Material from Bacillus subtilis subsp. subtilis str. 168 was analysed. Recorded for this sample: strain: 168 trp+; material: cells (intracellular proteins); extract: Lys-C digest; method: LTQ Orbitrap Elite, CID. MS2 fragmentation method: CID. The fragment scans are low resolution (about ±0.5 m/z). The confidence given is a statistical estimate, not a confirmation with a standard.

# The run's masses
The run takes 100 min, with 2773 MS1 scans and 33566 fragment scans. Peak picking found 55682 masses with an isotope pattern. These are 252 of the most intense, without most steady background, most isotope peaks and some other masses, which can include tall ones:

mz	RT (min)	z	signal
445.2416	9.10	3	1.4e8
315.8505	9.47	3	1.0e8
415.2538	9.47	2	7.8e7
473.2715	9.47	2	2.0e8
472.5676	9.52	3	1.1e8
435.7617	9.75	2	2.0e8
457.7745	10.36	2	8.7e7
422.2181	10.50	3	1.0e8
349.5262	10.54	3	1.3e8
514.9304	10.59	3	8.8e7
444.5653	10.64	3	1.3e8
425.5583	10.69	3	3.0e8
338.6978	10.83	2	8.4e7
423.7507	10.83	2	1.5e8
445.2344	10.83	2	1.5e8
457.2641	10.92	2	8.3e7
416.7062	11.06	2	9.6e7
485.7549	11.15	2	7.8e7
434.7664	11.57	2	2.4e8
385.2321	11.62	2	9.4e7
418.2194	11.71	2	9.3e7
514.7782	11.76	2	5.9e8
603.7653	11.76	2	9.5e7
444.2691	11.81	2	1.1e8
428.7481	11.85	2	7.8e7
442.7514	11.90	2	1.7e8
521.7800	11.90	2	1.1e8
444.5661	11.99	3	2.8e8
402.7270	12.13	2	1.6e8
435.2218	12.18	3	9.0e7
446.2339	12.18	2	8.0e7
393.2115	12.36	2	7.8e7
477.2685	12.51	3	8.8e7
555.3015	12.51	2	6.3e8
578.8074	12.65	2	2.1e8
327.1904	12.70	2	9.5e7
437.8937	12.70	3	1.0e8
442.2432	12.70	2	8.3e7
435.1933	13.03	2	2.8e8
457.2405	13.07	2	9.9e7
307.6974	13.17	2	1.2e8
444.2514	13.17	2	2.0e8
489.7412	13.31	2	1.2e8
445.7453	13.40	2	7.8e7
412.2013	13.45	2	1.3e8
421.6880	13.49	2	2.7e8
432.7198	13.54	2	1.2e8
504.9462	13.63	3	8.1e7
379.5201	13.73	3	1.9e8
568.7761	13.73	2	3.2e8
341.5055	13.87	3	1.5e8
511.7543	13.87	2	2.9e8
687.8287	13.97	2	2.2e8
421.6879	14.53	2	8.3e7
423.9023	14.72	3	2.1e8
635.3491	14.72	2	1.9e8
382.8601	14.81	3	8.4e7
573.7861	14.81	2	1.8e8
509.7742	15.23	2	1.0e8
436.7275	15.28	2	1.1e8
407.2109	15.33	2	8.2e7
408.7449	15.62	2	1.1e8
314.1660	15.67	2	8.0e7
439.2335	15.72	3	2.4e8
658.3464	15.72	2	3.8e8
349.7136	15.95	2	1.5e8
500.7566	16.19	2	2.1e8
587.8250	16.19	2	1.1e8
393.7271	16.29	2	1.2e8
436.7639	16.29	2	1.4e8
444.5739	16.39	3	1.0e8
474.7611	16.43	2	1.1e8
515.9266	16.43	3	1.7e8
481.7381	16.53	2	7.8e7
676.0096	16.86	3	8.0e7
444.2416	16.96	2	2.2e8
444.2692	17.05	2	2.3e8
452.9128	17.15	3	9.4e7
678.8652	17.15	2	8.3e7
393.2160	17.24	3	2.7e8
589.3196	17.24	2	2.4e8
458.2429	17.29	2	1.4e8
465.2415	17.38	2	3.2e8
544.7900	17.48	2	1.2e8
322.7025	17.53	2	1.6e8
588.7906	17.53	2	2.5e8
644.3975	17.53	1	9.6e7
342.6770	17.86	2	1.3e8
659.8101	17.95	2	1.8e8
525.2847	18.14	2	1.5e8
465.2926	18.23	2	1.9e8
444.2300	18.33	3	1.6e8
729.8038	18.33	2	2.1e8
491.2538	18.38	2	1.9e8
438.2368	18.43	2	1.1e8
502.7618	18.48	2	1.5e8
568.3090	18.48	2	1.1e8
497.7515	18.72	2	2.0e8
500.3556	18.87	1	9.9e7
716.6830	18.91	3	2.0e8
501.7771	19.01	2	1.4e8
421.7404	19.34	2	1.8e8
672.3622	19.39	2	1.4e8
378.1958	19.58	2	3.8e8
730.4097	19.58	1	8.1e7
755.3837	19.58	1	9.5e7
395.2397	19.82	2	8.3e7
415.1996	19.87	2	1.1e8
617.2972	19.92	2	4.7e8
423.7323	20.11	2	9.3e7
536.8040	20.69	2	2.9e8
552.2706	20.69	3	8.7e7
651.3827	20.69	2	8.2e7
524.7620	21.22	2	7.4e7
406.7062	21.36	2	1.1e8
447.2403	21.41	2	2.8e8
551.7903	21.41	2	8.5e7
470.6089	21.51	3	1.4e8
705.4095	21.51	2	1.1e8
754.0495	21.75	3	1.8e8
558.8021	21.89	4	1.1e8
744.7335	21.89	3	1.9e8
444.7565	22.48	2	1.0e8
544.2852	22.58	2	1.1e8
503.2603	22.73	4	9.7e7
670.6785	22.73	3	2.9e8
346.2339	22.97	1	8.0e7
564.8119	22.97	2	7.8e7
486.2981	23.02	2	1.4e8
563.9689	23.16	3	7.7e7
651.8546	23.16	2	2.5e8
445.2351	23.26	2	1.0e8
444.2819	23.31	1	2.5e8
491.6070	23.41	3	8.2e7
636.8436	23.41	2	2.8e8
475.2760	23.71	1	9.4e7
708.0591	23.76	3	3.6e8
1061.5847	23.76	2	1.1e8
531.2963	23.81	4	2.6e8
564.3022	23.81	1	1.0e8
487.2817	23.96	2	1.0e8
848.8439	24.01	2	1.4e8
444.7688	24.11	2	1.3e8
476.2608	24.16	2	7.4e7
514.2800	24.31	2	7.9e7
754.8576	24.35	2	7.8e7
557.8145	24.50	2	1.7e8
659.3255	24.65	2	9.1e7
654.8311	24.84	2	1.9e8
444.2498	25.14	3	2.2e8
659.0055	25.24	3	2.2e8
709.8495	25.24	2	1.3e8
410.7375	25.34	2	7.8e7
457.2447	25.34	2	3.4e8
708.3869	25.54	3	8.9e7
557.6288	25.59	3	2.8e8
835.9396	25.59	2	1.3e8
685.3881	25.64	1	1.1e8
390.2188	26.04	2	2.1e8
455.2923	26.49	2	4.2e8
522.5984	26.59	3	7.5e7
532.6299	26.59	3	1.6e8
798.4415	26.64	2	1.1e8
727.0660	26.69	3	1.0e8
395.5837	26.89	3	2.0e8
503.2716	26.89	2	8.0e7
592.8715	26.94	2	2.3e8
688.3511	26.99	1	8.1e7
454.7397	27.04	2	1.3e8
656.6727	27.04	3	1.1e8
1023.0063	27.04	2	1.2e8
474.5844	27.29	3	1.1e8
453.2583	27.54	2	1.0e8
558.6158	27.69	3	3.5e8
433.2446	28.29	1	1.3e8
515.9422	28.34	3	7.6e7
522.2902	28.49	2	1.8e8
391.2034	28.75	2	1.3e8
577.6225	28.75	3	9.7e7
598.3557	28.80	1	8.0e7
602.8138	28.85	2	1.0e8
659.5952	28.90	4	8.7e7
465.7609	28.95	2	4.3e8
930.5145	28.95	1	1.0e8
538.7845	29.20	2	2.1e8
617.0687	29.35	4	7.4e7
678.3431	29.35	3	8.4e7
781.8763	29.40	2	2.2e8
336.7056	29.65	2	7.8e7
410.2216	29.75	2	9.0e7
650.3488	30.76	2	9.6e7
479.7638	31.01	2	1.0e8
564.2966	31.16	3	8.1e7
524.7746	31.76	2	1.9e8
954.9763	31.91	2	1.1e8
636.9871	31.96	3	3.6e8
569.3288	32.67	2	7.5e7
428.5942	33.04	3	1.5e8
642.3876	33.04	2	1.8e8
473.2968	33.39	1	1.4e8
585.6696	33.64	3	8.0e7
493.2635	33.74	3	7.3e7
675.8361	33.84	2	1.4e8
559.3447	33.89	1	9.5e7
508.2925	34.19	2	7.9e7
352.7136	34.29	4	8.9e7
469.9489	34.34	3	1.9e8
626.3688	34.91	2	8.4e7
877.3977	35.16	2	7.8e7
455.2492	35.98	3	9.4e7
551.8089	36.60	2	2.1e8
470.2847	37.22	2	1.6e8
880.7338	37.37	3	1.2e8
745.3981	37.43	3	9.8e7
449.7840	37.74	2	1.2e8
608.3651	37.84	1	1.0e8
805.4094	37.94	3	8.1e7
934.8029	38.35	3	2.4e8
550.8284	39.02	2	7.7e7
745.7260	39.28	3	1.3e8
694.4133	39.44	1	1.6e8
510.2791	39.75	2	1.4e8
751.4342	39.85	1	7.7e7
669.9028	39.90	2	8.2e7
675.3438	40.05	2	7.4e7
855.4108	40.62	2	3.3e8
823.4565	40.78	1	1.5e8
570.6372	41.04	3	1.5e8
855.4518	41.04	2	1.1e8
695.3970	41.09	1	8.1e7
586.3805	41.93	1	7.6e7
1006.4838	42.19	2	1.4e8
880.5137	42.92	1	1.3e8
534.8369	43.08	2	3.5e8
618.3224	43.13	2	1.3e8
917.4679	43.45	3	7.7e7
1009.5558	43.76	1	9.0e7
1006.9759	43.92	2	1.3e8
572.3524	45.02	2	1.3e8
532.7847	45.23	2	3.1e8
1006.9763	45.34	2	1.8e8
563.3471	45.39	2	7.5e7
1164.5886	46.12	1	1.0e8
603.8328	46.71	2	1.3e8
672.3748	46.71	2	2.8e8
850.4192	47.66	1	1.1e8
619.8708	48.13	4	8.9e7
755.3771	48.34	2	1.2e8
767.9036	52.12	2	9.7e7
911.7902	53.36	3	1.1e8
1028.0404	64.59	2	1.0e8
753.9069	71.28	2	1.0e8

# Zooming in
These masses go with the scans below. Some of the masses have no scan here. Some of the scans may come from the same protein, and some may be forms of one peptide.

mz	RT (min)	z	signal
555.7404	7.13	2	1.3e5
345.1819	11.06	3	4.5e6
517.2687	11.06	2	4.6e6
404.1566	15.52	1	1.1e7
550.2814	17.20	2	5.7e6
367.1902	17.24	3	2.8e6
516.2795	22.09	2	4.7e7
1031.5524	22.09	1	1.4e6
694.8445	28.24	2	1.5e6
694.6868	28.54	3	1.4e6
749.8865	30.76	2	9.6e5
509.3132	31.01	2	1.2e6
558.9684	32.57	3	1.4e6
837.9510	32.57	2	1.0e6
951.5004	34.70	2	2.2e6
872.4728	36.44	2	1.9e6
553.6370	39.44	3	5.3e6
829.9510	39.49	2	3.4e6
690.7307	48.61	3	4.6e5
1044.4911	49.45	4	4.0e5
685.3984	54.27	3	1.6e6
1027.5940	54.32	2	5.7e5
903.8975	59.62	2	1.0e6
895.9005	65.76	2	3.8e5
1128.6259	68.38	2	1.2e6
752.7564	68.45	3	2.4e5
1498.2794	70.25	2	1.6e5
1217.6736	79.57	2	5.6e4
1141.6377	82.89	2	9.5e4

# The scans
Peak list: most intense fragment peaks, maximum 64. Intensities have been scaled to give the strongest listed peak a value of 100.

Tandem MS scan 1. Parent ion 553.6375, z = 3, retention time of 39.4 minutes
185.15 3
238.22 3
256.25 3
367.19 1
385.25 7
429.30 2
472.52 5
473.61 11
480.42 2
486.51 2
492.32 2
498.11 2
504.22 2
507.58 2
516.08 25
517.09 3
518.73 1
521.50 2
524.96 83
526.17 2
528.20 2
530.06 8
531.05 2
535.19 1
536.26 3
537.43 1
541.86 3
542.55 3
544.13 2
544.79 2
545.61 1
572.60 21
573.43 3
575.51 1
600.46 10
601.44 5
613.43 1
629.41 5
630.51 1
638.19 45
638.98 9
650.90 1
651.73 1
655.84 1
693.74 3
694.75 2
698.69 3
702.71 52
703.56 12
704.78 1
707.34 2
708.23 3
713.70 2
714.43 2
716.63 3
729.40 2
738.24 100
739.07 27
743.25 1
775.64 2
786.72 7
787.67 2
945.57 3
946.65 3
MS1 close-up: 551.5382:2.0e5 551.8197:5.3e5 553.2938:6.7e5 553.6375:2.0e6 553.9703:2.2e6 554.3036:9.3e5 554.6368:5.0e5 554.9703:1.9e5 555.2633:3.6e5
Peptide call: SPAEMLSPRMSILVK
How sure: 0.99
Not ruled out: nothing close
Protein: Uncharacterized protein YqkB (yqkB, P54565)
Identified fragments: b2 (185.15), b3-H2O (238.22), b3 (256.25), b4 (385.25), y9++ (516.08), y14+++ (524.96), b10-H2O++ (541.86), y10++ (572.60), b6 (629.41), b6 isotope (630.51), y11++ (638.19), y12++ (702.71), y13++ (738.24), y14++ (786.72)

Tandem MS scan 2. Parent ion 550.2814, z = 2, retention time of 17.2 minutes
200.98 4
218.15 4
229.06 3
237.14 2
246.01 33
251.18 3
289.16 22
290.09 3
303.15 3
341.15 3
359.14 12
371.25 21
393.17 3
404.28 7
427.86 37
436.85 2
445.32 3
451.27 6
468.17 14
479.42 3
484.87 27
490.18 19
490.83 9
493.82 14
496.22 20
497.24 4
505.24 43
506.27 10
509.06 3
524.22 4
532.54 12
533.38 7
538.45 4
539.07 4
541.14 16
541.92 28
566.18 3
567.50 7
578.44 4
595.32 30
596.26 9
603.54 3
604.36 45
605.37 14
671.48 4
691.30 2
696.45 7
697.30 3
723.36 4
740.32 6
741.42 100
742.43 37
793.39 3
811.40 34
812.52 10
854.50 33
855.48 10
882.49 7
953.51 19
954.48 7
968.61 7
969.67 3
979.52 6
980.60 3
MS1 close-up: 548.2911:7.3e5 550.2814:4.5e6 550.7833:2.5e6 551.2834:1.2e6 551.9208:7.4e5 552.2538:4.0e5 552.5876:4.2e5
Peptide call: MNIHVTDAAK
How sure: 0.99
Not ruled out: nothing close
Protein: Uncharacterized protein YqkB (yqkB, P54565)
Identified fragments: b2-NH3 (229.06), b2 (246.01), y3 (289.16), b3-H2O (341.15), b3 (359.14), y7++ (371.25), y4 (404.28), y8++ (427.86), a4 (468.17), y9++ (484.87), b4 (496.22), b4 isotope (497.24), y5 (505.24), y5 isotope (506.27), precursor-H2O++ (541.14), b5 (595.32), b5 isotope (596.26), y6 (604.36), y6 isotope (605.37), b6 (696.45), b6 isotope (697.30), y7-H2O (723.36), y7 (741.42), y7 isotope (742.43), b7-H2O (793.39), b7 (811.40), b7 isotope (812.52), y8 (854.50), y8 isotope (855.48), b8 (882.49), b9 (953.51), b9 isotope (954.48), y9 (968.61), y9 isotope (969.67)

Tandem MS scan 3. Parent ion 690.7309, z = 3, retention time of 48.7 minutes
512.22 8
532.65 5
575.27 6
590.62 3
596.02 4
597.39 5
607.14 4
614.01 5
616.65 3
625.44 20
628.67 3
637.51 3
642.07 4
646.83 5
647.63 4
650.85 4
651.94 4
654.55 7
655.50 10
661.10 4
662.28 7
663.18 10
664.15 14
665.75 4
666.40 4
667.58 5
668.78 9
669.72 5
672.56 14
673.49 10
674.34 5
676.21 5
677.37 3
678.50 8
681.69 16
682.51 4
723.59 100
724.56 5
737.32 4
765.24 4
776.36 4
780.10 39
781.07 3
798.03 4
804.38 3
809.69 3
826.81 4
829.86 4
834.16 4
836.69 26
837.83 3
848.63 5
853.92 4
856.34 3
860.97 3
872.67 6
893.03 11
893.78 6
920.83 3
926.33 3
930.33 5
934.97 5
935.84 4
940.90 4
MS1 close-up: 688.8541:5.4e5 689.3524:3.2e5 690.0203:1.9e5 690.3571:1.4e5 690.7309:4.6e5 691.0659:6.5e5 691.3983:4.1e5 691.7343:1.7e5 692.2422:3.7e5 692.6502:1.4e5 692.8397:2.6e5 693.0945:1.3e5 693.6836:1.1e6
Peptide call: ADVLLLGPQVRYM[+15.9949]LPQLK
How sure: 0.99
Not ruled out: nothing close
Protein: Lichenan-specific phosphotransferase enzyme IIB component (licB, P46318)
Identified fragments: b5 (512.22), b6 (625.44), b12++ (663.18), y12++ (723.59), y13++ (780.10), y14++ (836.69), y15++ (893.03)

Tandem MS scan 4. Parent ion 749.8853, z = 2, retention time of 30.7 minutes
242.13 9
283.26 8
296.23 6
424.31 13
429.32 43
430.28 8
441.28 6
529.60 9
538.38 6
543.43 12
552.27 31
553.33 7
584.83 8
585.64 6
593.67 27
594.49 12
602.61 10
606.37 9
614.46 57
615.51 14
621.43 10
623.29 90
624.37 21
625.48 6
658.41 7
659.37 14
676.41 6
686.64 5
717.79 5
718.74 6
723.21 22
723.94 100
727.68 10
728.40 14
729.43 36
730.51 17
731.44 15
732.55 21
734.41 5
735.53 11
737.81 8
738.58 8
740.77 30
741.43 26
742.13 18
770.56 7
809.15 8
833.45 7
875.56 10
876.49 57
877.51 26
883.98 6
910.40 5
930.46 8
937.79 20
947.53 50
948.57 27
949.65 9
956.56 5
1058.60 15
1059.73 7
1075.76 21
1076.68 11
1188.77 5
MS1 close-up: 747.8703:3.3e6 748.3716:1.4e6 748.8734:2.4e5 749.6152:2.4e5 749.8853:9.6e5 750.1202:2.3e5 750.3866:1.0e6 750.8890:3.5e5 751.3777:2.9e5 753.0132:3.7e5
Peptide call: [-17.0265]-QALQQAFDANPGKK
How sure: 0.99
Not ruled out: nothing close
Protein: Uncharacterized protein YqkB (yqkB, P54565)
Identified fragments: b3 (296.23), b4 (424.31), y4 (429.32), y4 isotope (430.28), y10++ (538.38), y5 (543.43), b5 (552.27), b5 isotope (553.33), y11++ (602.61), b6-NH3 (606.37), y6 (614.46), y6 isotope (615.51), b6 (623.29), b6 isotope (624.37), y7 (729.43), y7 isotope (730.51), precursor-H2O++ (740.77), b7 (770.56), y8 (876.49), y8 isotope (877.51), y9-NH3 (930.46), y9 (947.53), y9 isotope (948.57), b9 (956.56), y10-NH3 (1058.60), y10-NH3 isotope (1059.73)

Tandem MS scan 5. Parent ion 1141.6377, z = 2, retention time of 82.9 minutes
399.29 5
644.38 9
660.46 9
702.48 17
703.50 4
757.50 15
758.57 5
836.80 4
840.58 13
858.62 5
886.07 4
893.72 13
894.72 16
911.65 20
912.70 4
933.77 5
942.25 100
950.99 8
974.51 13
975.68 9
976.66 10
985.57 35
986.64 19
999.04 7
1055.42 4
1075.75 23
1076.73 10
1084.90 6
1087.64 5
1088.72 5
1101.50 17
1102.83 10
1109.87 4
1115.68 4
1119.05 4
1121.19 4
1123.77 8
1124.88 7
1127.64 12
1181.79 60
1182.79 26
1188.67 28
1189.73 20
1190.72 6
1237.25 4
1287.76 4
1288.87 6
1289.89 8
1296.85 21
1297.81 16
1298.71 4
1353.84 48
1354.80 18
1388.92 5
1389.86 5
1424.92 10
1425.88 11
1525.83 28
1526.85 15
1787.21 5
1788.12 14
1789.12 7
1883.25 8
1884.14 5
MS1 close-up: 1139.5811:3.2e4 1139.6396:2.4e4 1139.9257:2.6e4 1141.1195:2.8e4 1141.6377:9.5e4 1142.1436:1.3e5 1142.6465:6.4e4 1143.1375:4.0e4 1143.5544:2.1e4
Peptide call: [+26.0157]-LFIPFITAGDPVPEVSIELAK
How sure: 0.90
Not ruled out: nothing close
Protein: Tryptophan synthase alpha chain (trpA, P07601)
Identified fragments: b5 (644.38), y6 (660.46), b6 (757.50), b6 isotope (758.57), b7-H2O (840.58), b7 (858.62), y17++ (893.72), b8-H2O (911.65), b8-H2O isotope (912.70), y18++ (942.25), y9 (985.57), b9 (986.64), y11 (1181.79), y11 isotope (1182.79), y12 (1296.85), b12 (1297.81), b12 isotope (1298.71), y13 (1353.84), y13 isotope (1354.80), y14 (1424.92), y14 isotope (1425.88), y15 (1525.83), y15 isotope (1526.85), y18 (1883.25), y18 isotope (1884.14)

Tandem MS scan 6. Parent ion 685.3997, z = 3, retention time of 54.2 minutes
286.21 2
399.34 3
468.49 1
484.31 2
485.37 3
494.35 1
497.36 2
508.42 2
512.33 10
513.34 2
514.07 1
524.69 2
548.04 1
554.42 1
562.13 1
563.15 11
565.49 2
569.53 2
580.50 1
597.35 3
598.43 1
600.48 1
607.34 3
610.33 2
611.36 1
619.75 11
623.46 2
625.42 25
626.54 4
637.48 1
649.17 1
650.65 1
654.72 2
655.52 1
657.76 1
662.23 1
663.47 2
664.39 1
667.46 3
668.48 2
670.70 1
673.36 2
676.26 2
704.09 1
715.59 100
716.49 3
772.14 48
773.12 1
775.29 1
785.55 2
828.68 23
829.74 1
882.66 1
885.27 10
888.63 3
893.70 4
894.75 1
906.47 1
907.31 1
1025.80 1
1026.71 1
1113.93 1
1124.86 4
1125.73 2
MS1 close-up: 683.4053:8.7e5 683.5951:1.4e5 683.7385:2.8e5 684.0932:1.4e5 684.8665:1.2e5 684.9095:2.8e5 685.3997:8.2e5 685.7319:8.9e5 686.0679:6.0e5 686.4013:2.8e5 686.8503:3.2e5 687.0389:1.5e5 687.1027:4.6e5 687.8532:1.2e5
Compared with scan 3, this peptide measures about 15.99 Da lighter. Recurring here: scan 3's b5, b6 and b12++. Shifted by that mass, divided by the ion's charge: scan 3's y12++ to 715.59, y13++ to 772.14, y14++ to 828.68, y15++ to 885.27.
Peptide call: ADVLLLGPQVRYMLPQLK
How sure: 0.99
Not ruled out: nothing close
Protein: Lichenan-specific phosphotransferase enzyme IIB component (licB, P46318)
Identified fragments: b3 (286.21), b4 (399.34), y4 (485.37), b5 (512.33), b5 isotope (513.34), b6-H2O (607.34), b6 (625.42), b6 isotope (626.54), b12++ (663.47), y12++ (715.59), y13++ (772.14), y14++ (828.68), y15++ (885.27)

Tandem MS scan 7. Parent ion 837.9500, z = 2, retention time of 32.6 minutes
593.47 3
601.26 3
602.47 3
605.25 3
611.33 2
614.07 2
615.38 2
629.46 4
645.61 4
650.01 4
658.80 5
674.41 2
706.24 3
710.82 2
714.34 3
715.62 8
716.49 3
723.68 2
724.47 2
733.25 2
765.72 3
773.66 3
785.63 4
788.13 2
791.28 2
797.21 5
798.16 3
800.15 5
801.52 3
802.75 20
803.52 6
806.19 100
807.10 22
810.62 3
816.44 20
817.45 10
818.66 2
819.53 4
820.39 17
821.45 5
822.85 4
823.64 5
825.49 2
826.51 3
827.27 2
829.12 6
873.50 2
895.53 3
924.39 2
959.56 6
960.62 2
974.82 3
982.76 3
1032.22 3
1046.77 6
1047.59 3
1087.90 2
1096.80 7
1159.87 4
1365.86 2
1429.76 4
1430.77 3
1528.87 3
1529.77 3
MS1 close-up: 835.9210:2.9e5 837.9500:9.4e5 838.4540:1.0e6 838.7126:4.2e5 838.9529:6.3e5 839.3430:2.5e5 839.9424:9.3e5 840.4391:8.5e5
Peptide call: SPAEMLSPRM[+15.9949]SILVK
How sure: 0.90
Not ruled out: nothing close
Protein: Uncharacterized protein YqkB (yqkB, P54565)
Identified fragments: b6-H2O (611.33), b6 (629.46), y8 (959.56), y8 isotope (960.62), y9 (1046.77), y9 isotope (1047.59), y10 (1159.87), b13 (1429.76), b13 isotope (1430.77), b14 (1528.87), b14 isotope (1529.77)

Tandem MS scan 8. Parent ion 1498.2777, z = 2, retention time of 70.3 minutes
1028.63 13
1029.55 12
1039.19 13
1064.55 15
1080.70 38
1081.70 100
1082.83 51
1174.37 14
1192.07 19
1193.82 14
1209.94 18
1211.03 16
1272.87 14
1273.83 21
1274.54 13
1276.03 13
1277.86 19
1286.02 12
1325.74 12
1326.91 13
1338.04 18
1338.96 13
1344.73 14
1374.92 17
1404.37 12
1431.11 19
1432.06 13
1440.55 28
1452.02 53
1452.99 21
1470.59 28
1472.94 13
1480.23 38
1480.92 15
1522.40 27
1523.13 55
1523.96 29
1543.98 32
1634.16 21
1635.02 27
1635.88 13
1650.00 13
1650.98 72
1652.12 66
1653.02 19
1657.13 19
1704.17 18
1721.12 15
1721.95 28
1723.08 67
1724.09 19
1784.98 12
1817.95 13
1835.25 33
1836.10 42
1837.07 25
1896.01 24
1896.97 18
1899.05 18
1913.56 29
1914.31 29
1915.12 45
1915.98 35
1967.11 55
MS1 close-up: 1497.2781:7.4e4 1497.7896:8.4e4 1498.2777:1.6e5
Peptide call: no confident match

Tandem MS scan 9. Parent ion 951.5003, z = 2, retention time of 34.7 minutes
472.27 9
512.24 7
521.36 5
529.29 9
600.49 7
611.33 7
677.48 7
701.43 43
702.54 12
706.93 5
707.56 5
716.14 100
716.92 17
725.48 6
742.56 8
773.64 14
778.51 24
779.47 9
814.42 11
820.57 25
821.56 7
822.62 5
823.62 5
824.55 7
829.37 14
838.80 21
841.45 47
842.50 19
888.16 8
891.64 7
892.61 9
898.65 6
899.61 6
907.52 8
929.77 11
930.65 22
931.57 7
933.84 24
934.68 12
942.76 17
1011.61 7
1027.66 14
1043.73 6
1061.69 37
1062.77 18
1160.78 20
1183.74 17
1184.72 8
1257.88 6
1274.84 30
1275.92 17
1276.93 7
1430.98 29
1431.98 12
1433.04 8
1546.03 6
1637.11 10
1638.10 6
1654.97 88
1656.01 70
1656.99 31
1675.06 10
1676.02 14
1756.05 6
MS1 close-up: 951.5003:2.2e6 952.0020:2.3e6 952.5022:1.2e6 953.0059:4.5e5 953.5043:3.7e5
Peptide call: [+57.0215]-AVEDGVNVIGLTRGTDTK
How sure: 0.55
Not ruled out: AVE[+57.0215]DGVNVIGLTRGTDTK, probability 0.15
The site of the modification is ambiguous.
Protein: Transcription attenuation protein MtrB (mtrB, P19466), if the peptide is right
Identified fragments under the best match: b4 (472.27), y5 (521.36), b5 (529.29), a6 (600.49), b6-NH3 (611.33), y6 (677.48), y14++ (716.14), b7-NH3 (725.48), b7 (742.56), y15++ (773.64), y7 (778.51), y7 isotope (779.47), b8-H2O (823.62), b8-NH3 (824.55), b8 (841.45), b8 isotope (842.50), y8 (891.64), y9-H2O (930.65), precursor-H2O++ (942.76), b10 (1011.61), y10-H2O (1043.73), y10 (1061.69), y10 isotope (1062.77), y11 (1160.78), y12-NH3 (1257.88), y12 (1274.84), y12 isotope (1275.92), y14 (1430.98), y14 isotope (1431.98), y15 (1546.03), b16 (1654.97), b16 isotope (1656.01), y16 (1675.06)

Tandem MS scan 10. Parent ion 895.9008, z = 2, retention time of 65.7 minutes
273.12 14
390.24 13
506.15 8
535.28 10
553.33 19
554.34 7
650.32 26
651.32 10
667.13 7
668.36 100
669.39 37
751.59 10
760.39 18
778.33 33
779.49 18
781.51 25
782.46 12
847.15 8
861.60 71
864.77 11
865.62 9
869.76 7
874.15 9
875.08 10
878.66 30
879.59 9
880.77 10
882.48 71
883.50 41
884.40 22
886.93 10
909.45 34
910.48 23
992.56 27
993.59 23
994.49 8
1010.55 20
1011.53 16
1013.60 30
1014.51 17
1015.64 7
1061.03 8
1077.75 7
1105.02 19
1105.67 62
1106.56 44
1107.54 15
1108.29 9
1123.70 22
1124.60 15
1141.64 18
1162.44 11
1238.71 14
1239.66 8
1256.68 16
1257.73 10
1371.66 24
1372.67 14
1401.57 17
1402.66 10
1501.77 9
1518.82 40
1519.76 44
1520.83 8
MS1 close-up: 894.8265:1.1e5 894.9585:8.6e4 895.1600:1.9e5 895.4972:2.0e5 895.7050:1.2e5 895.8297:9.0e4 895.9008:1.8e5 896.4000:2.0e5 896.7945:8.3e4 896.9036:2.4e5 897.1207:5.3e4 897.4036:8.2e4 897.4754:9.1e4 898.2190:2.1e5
Peptide call: [+26.0157]-VFFDDQMTIDYNEK
How sure: 0.80
Not ruled out: nothing close
Protein: Uncharacterized protein YqkB (yqkB, P54565), if the peptide is right
Identified fragments: b2 (273.12), y3 (390.24), b4 or y4-H2O (535.28), y4 (553.33), y4 isotope (554.34), b5 (650.32), y5 (668.36), y5 isotope (669.39), b6-H2O (760.39), b6 (778.33), b6 isotope (779.49), y6 (781.51), y6 isotope (782.46), y7 (882.48), y7 isotope (883.50), precursor-H2O++ (886.93), b7 (909.45), b7 isotope (910.48), b8-H2O (992.56), b8 (1010.55), y8 (1013.60), y8 isotope (1014.51), b9-H2O (1105.67), b9-H2O isotope (1106.56), y9 (1141.64), b10 (1238.71), b10 isotope (1239.66), y10 (1256.68), y10 isotope (1257.73), y11 (1371.66), y11 isotope (1372.67), b11 (1401.57), b11 isotope (1402.66), y12 (1518.82), y12 isotope (1519.76)

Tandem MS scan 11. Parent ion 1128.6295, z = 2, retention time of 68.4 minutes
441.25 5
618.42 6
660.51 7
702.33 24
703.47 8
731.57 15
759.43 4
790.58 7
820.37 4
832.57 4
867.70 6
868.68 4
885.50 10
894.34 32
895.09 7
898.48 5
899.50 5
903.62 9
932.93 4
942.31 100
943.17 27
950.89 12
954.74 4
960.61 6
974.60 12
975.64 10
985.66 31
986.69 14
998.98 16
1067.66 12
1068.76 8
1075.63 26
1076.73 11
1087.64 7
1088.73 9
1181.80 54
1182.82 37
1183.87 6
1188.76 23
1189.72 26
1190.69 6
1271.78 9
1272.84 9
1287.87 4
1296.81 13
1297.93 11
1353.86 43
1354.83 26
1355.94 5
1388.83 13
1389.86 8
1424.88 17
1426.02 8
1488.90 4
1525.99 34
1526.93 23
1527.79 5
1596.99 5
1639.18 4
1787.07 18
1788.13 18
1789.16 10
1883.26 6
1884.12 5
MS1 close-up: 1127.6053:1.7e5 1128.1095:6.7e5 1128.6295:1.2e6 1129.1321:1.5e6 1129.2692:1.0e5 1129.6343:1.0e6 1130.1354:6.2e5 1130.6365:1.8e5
Compared with scan 5, this peptide measures about 26.02 Da lighter. Shared peaks include that scan's y9, y11, y12, y13, y14, y15, y18 and y18++. Moved by the same mass: scan 5's b5 to 618.42, b6 to 731.57, b7 to 832.57, b9 to 960.61, b12 to 1271.78.
Peptide call: LFIPFITAGDPVPEVSIELAK
How sure: 0.99
Not ruled out: nothing close
Protein: Tryptophan synthase alpha chain (trpA, P07601)
Identified fragments: b5 (618.42), y6 (660.51), b6 (731.57), y7 (759.43), b7 (832.57), b8-H2O (885.50), b8 (903.62), y18++ (942.31), b9 (960.61), y9 (985.66), y9 isotope (986.69), y19++ (998.98), y10-NH3 (1067.66), y10-NH3 isotope (1068.76), b10 (1075.63), b10 isotope (1076.73), y11 (1181.80), y11 isotope (1182.82), b12 (1271.78), y12 (1296.81), y12 isotope (1297.93), y13 (1353.86), y13 isotope (1354.83), y14 (1424.88), y14 isotope (1426.02), y15 (1525.99), y15 isotope (1526.93), b15 (1596.99), y18 (1883.26), y18 isotope (1884.12)

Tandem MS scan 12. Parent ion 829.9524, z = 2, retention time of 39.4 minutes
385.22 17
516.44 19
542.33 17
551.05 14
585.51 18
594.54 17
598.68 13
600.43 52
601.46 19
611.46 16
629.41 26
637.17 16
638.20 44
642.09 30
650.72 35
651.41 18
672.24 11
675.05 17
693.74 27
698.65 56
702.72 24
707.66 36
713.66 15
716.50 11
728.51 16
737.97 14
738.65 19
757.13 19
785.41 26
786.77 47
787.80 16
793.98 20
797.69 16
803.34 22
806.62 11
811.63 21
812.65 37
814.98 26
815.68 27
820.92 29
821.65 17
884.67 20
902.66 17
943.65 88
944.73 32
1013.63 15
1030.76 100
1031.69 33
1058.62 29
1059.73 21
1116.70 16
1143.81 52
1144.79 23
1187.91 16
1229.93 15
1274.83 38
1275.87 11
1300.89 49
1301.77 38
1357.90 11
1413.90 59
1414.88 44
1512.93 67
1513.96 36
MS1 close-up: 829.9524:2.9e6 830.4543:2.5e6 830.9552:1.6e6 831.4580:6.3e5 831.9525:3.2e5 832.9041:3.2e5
The same neutral mass as scan 1, in a different charge state and at about the same time. The peaks in common include that scan's b4, b6, y11++, y12++, y13++ and y14++.
Peptide call: SPAEMLSPRMSILVK
How sure: 0.99
Not ruled out: nothing close
Protein: Uncharacterized protein YqkB (yqkB, P54565)
Identified fragments: b4 (385.22), b10++ (551.05), b11++ (594.54), b6-H2O (611.46), b6 (629.41), y11++ (638.20), y12++ (702.72), b13++ (707.66), b7 (716.50), y13++ (737.97), b14++ (757.13), y14++ (786.77), precursor-H2O++ (820.92), y8 (943.65), y8 isotope (944.73), y9 (1030.76), y9 isotope (1031.69), y10 (1143.81), y10 isotope (1144.79), y11 (1274.83), y11 isotope (1275.87), b12 (1300.89), b12 isotope (1301.77), b13 (1413.90), b13 isotope (1414.88), b14 (1512.93), b14 isotope (1513.96)

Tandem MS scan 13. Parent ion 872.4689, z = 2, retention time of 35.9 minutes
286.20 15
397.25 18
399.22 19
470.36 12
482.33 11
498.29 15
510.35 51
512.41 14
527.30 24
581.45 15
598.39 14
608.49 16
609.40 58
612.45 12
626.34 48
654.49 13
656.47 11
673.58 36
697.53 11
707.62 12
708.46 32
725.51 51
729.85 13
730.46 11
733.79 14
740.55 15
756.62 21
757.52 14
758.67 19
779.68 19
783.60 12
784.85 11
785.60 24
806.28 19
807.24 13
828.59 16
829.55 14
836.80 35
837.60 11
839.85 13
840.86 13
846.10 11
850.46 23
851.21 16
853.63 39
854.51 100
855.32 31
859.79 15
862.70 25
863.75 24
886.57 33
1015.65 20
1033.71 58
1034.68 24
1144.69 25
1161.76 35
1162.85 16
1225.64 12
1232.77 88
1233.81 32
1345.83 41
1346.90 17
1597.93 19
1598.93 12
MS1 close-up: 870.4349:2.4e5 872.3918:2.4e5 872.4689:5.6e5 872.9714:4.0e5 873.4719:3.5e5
Peptide call: GEVIIAQFTEHTSAIK
How sure: 0.99
Not ruled out: nothing close
Protein: Transcription attenuation protein MtrB (mtrB, P19466)
Identified fragments: b3 (286.20), b4 (399.22), b5 (512.41), y10++ (581.45), y6 (656.47), y12++ (673.58), b13++ (707.62), y14++ (779.68), y7 (785.60), y8 (886.57), y9-H2O (1015.65), y9 (1033.71), y9 isotope (1034.68), y10-NH3 (1144.69), y10 (1161.76), y10 isotope (1162.85), b11 (1225.64), y11 (1232.77), y11 isotope (1233.81), y12 (1345.83), y12 isotope (1346.90), b15 (1597.93), b15 isotope (1598.93)

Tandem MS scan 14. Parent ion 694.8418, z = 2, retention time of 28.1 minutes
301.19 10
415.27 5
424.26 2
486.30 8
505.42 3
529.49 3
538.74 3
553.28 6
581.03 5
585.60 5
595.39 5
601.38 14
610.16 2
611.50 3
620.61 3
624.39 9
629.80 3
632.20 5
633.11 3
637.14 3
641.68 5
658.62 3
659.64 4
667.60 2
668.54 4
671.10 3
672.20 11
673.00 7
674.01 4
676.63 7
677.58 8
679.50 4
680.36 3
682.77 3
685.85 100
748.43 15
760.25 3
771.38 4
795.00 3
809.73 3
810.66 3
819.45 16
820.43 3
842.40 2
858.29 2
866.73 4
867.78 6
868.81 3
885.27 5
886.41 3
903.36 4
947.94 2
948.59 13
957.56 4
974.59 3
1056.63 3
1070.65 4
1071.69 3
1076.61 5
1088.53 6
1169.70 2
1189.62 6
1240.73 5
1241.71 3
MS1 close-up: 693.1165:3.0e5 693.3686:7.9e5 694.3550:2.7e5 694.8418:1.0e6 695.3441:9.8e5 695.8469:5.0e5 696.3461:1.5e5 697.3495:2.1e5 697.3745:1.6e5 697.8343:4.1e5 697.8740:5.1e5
Peptide call: QALQQ[+0.9840]AFDANPGK
How sure: 0.90
Not ruled out: QALQ[+0.9840]QAFDANPGK, probability 0.10
The site of the modification is ambiguous.
Protein: Uncharacterized protein YqkB (yqkB, P54565)
Identified fragments under the best match: y3 (301.19), y4 (415.27), b4-NH3 (424.26), y5 (486.30), b5-NH3 (553.28), y11++ (595.39), y6 (601.38), b6-NH3 (624.39), precursor-H2O++ (685.85), y7 (748.43), b7-NH3 (771.38), y8 (819.45), y8 isotope (820.43), y9 (948.59), b9-NH3 (957.56), b9 (974.59), y10 (1076.61), b10 (1088.53), y11 (1189.62)

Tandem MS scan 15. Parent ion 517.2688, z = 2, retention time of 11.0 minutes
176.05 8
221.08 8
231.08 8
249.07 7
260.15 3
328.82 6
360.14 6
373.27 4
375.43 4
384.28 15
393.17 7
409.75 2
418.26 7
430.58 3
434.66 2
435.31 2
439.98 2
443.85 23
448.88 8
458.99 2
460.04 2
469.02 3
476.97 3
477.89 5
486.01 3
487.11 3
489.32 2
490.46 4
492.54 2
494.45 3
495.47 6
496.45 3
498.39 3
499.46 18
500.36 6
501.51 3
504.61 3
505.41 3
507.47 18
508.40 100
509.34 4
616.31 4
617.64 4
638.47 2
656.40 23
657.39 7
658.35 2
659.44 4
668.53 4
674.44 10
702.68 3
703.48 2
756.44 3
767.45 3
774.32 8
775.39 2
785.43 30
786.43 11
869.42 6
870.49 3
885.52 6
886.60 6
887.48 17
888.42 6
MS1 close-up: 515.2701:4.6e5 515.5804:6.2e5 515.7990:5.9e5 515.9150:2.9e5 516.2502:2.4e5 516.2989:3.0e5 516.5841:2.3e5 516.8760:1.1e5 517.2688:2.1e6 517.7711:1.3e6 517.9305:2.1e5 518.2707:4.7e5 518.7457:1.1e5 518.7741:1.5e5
Compared with scan 13, the neutral mass is about 710.40 Da lighter. Recurring here: that scan's y6 and y7. Moved by the same mass: scan 13's b15 to 887.48 (b8 here).
Peptide call: FTEHTSAIK
How sure: 0.99
Not ruled out: nothing close
Protein: Transcription attenuation protein MtrB (mtrB, P19466)
Identified fragments: a2 (221.08), b2-H2O (231.08), b2 (249.07), b3-H2O (360.14), y7-H2O++ (384.28), y4 (418.26), y8++ (443.85), precursor-H2O++ (508.40), b5 (616.31), y6 (656.40), y6 isotope (657.39), b7-H2O (756.44), y7-H2O (767.45), b7 (774.32), b7 isotope (775.39), y7 (785.43), y7 isotope (786.43), b8 (887.48), b8 isotope (888.42)

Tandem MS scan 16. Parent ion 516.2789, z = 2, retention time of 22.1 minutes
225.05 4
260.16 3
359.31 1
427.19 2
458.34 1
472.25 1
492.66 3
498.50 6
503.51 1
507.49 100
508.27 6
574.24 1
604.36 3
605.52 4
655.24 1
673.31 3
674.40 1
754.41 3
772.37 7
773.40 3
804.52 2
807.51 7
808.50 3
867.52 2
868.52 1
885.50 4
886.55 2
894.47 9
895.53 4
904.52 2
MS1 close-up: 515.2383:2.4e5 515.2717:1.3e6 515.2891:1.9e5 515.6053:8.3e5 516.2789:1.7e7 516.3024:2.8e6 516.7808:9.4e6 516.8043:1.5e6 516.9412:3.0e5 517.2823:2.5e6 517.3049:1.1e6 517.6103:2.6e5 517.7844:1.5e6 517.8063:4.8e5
Peptide call: HSSDFVVIK
How sure: 0.99
Not ruled out: nothing close
Protein: Transcription attenuation protein MtrB (mtrB, P19466)
Identified fragments: b2 (225.05), y2 (260.16), y3 (359.31), b4 (427.19), precursor-H2O++ (507.49), b5 (574.24), y5 (605.52), b6 (673.31), b6 isotope (674.40), b7-H2O (754.41), b7 (772.37), b7 isotope (773.40), y7 (807.51), y7 isotope (808.50), b8 (885.50), b8 isotope (886.55), y8 (894.47), y8 isotope (895.53)

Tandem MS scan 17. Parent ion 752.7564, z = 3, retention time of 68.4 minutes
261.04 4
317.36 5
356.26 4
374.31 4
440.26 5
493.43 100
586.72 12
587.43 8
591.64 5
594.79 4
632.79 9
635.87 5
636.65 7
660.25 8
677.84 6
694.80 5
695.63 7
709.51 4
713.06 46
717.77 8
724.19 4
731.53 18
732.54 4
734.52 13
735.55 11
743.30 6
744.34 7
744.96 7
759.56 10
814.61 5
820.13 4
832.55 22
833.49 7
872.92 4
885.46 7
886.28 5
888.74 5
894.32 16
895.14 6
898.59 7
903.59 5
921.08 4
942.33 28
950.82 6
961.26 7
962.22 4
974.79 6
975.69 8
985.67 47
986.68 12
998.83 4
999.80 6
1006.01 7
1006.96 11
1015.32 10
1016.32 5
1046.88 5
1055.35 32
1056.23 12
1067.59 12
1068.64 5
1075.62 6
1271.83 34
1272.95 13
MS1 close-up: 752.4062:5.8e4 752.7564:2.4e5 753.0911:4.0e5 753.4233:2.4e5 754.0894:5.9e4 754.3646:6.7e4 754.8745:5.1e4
Same neutral mass as scan 11, at another charge and at about the same time. Shared peaks include scan 11's b7, b8, b10, b12, y7, y9, y18++ and y19++.
Peptide call: LFIPFITAGDPVPEVSIELAK
How sure: 0.99
Not ruled out: nothing close
Protein: Tryptophan synthase alpha chain (trpA, P07601)
Identified fragments: b3-H2O (356.26), b3 (374.31), y9++ (493.43), b11++ (586.72), y11++ (591.64), y14++ (713.06), b6 (731.53), b6 isotope (732.54), y7 (759.56), b7-H2O (814.61), y16++ (820.13), b7 (832.55), b8 (903.59), y18++ (942.33), y9 (985.67), y9 isotope (986.68), y19++ (998.83), b20++ (1055.35), y10-NH3 (1067.59), y10-NH3 isotope (1068.64), b10 (1075.62), b12 (1271.83), b12 isotope (1272.95)

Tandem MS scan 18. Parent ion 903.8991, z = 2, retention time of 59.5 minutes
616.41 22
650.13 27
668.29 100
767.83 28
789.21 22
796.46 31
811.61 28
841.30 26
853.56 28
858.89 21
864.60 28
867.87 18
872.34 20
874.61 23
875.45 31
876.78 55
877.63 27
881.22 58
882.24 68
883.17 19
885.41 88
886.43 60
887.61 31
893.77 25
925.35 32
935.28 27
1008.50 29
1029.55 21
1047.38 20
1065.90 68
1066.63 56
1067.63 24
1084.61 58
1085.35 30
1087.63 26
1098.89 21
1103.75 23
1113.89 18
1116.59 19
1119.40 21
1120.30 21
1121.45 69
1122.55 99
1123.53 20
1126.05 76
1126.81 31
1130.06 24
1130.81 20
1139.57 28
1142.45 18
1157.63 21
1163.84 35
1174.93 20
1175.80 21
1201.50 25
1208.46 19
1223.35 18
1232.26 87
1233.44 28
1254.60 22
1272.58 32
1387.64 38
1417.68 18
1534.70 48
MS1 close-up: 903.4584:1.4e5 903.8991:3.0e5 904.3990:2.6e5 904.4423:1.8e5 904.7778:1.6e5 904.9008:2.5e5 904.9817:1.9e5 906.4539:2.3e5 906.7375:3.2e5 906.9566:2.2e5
Peptide call: [+26.0157]-VFFDDQM[+15.9949]TIDYNEK
How sure: 0.75
Not ruled out: nothing close
Protein: Uncharacterized protein YqkB (yqkB, P54565), if the peptide is right
Identified fragments: y5 (668.29), y12++ (767.83), y13++ (841.30), y7 (882.24), y7 isotope (883.17), b7 (925.35), b8-H2O (1008.50), y8 (1029.55), b9 (1139.57), y9 (1157.63), b10 (1254.60), y10 (1272.58), y11 (1387.64), b11 (1417.68), y12 (1534.70)

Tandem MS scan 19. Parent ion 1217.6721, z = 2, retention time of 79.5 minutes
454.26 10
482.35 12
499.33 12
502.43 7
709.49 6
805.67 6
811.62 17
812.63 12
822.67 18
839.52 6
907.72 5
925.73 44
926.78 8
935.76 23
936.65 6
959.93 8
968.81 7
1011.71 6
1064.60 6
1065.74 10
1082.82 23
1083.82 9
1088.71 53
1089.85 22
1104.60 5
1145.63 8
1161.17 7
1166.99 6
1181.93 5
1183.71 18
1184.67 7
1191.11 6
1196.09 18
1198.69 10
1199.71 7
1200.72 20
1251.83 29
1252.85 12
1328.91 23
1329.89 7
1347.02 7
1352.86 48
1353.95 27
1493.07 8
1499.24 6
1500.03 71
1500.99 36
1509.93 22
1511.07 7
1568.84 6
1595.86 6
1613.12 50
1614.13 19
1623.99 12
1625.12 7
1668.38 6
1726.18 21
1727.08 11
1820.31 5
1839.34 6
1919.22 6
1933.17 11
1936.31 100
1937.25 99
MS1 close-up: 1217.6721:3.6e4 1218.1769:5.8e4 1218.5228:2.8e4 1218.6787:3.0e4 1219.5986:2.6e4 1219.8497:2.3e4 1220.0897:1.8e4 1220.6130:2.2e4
Peptide call: N[+0.9840]GVNIPIILFTYYNPVLQLNK
How sure: 0.55
Not ruled out: NGVN[+0.9840]IPIILFTYYNPVLQLNK, probability 0.30
The site of the modification is ambiguous.
Protein: Tryptophan synthase alpha chain (trpA, P07601)
Identified fragments under the best match: b5-NH3 (482.35), b5 (499.33), y4 (502.43), b7 (709.49), b8-NH3 (805.67), y7 (811.62), b8 (822.67), y8 (925.73), y8 isotope (926.78), b9 (935.76), b9 isotope (936.65), y16++ (968.81), b10-NH3 (1065.74), b10 (1082.82), b10 isotope (1083.82), y9 (1088.71), y9 isotope (1089.85), b11 (1183.71), b11 isotope (1184.67), y10 (1251.83), y10 isotope (1252.85), b12-H2O (1328.91), b12 (1347.02), y11 (1352.86), y11 isotope (1353.95), b13-NH3 (1493.07), y12 (1500.03), y12 isotope (1500.99), b13 (1509.93), b13 isotope (1511.07), y13 (1613.12), y13 isotope (1614.13), b14 (1623.99), b14 isotope (1625.12), y14 (1726.18), y14 isotope (1727.08), b16 (1820.31), y15 (1839.34), y16-NH3 (1919.22), b17 (1933.17), y16 (1936.31), y16 isotope (1937.25)

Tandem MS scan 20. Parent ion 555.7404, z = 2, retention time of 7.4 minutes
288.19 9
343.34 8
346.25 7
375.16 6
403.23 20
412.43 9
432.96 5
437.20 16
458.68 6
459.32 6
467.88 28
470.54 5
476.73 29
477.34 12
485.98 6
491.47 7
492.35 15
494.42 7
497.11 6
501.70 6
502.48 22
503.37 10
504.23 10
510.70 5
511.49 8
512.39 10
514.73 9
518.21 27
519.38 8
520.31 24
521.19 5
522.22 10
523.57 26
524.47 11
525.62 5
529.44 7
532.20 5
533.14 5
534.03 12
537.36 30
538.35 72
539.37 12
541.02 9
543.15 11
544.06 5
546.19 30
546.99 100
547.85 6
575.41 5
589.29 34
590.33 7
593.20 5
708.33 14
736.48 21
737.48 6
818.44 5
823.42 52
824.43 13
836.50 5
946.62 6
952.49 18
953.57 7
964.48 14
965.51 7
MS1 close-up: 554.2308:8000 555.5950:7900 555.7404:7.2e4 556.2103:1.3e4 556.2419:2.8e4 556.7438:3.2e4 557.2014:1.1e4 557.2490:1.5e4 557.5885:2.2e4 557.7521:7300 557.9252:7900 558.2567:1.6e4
Peptide call: SAESM[+15.9949]ADGAQK
How sure: 0.99
Not ruled out: nothing close
Protein: Succinate--CoA ligase [ADP-forming] subunit beta (sucC, P80886)
Identified fragments: b3 (288.19), y3 (346.25), b4 (375.16), y4 (403.23), y8++ (412.43), y9++ (476.73), y10++ (512.39), y5 (518.21), y5 isotope (519.38), b5 (522.22), precursor-H2O++ (546.99), b6-H2O (575.41), y6 (589.29), y6 isotope (590.33), b6 (593.20), b7 (708.33), y7 (736.48), y7 isotope (737.48), b9-H2O (818.44), y8 (823.42), y8 isotope (824.43), b9 (836.50), y9 (952.49), y9 isotope (953.57), b10 (964.48), b10 isotope (965.51)

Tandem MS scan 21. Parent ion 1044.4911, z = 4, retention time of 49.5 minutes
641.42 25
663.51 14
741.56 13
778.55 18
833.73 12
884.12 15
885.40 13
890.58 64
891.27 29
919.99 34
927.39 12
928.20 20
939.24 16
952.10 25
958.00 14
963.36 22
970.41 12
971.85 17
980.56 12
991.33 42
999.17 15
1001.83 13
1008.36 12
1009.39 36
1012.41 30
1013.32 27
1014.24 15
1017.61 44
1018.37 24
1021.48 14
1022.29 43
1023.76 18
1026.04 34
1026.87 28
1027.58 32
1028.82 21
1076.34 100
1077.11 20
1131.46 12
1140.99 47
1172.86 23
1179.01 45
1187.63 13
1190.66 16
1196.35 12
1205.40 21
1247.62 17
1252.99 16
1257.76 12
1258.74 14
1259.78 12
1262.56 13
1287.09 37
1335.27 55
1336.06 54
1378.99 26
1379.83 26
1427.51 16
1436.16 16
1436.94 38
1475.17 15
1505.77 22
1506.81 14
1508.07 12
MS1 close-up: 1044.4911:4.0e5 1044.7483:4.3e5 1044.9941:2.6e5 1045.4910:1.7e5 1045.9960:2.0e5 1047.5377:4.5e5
Peptide call: ARNGEIPFFTGIDSPYEEPEAPELVLDSGQHDREAC[+57.0215]K via the M+1 peak
How sure: 0.70
Not ruled out: ARNGEIPFFTGIDSPYEEPEAPELVLDSGQ[+0.9840]HDREAC[+57.0215]K, probability 0.10
The extra dalton could be deamidation or an isotope peak.
Protein: Probable adenylyl-sulfate kinase (cysC, O34577), if the peptide is right
Identified fragments under the best match: b6 (641.42), y5 (663.51), b8 (885.40), y23+++ (890.58), y25+++ (958.00), b18++ (1012.41), y18++ (1027.58), y19++ (1076.34), y20++ (1140.99), y10 (1187.63), b11 (1190.66), y21++ (1205.40), y23++ (1335.27), y24++ (1378.99), y25++ (1436.16), b26++ (1436.94), b14 (1505.77), b14 isotope (1506.81)

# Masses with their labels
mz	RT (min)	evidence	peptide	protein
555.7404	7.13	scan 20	SAESM[+15.9949]ADGAQK	sucC
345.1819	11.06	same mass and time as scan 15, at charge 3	FTEHTSAIK	mtrB
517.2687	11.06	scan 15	FTEHTSAIK	mtrB
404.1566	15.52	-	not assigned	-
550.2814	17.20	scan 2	MNIHVTDAAK	yqkB
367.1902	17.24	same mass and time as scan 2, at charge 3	MNIHVTDAAK	yqkB
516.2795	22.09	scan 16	HSSDFVVIK	mtrB
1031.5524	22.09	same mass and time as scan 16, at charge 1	HSSDFVVIK	mtrB
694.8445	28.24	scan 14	QALQQ[+0.9840]AFDANPGK (site uncertain)	yqkB
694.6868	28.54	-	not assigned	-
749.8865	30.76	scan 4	[-17.0265]-QALQQAFDANPGKK	yqkB
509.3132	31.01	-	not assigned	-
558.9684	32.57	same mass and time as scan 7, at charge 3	SPAEMLSPRM[+15.9949]SILVK	yqkB
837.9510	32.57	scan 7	SPAEMLSPRM[+15.9949]SILVK	yqkB
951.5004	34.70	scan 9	[+57.0215]-AVEDGVNVIGLTRGTDTK (uncertain)	mtrB, if the peptide is right
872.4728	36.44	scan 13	GEVIIAQFTEHTSAIK	mtrB
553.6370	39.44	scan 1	SPAEMLSPRMSILVK	yqkB
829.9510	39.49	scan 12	SPAEMLSPRMSILVK	yqkB
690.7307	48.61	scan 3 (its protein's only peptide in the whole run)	ADVLLLGPQVRYM[+15.9949]LPQLK	licB (rests on one peptide)
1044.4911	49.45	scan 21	ARNGEIPFFTGIDSPYEEPEAPELVLDSGQHDREAC[+57.0215]K via the M+1 peak (uncertain)	cysC, if the peptide is right
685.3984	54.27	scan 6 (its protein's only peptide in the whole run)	ADVLLLGPQVRYMLPQLK	licB (rests on one peptide)
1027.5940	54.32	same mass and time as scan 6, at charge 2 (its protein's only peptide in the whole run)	ADVLLLGPQVRYMLPQLK	licB (rests on one peptide)
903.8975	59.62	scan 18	[+26.0157]-VFFDDQM[+15.9949]TIDYNEK (uncertain)	yqkB, if the peptide is right
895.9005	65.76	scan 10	[+26.0157]-VFFDDQMTIDYNEK (uncertain)	yqkB, if the peptide is right
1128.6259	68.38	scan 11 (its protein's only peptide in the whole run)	LFIPFITAGDPVPEVSIELAK	trpA (rests on one peptide)
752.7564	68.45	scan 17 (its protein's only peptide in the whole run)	LFIPFITAGDPVPEVSIELAK	trpA (rests on one peptide)
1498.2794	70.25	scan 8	not assigned	-
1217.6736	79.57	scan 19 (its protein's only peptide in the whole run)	N[+0.9840]GVNIPIILFTYYNPVLQLNK (site uncertain)	trpA (rests on one peptide)
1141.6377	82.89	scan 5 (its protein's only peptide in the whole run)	[+26.0157]-LFIPFITAGDPVPEVSIELAK	trpA (rests on one peptide)

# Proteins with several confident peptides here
- Scans 1, 2, 4, 7, 12 and 14: 4 peptides of Uncharacterized protein YqkB (yqkB, P54565). These scans cover residues 1-24 and 93-107 of its 107 residues. Scans 10 and 18 may belong here too.
- Scans 5, 11, 17 and 19: 2 peptides of Tryptophan synthase alpha chain (trpA, P07601). These scans cover residues 12-32 and 85-105 of its 267 residues.
- Scans 13, 15 and 16: 3 peptides of Transcription attenuation protein MtrB (mtrB, P19466). These scans cover residues 5-13 and 41-56 of its 75 residues. Scan 9 may belong here too.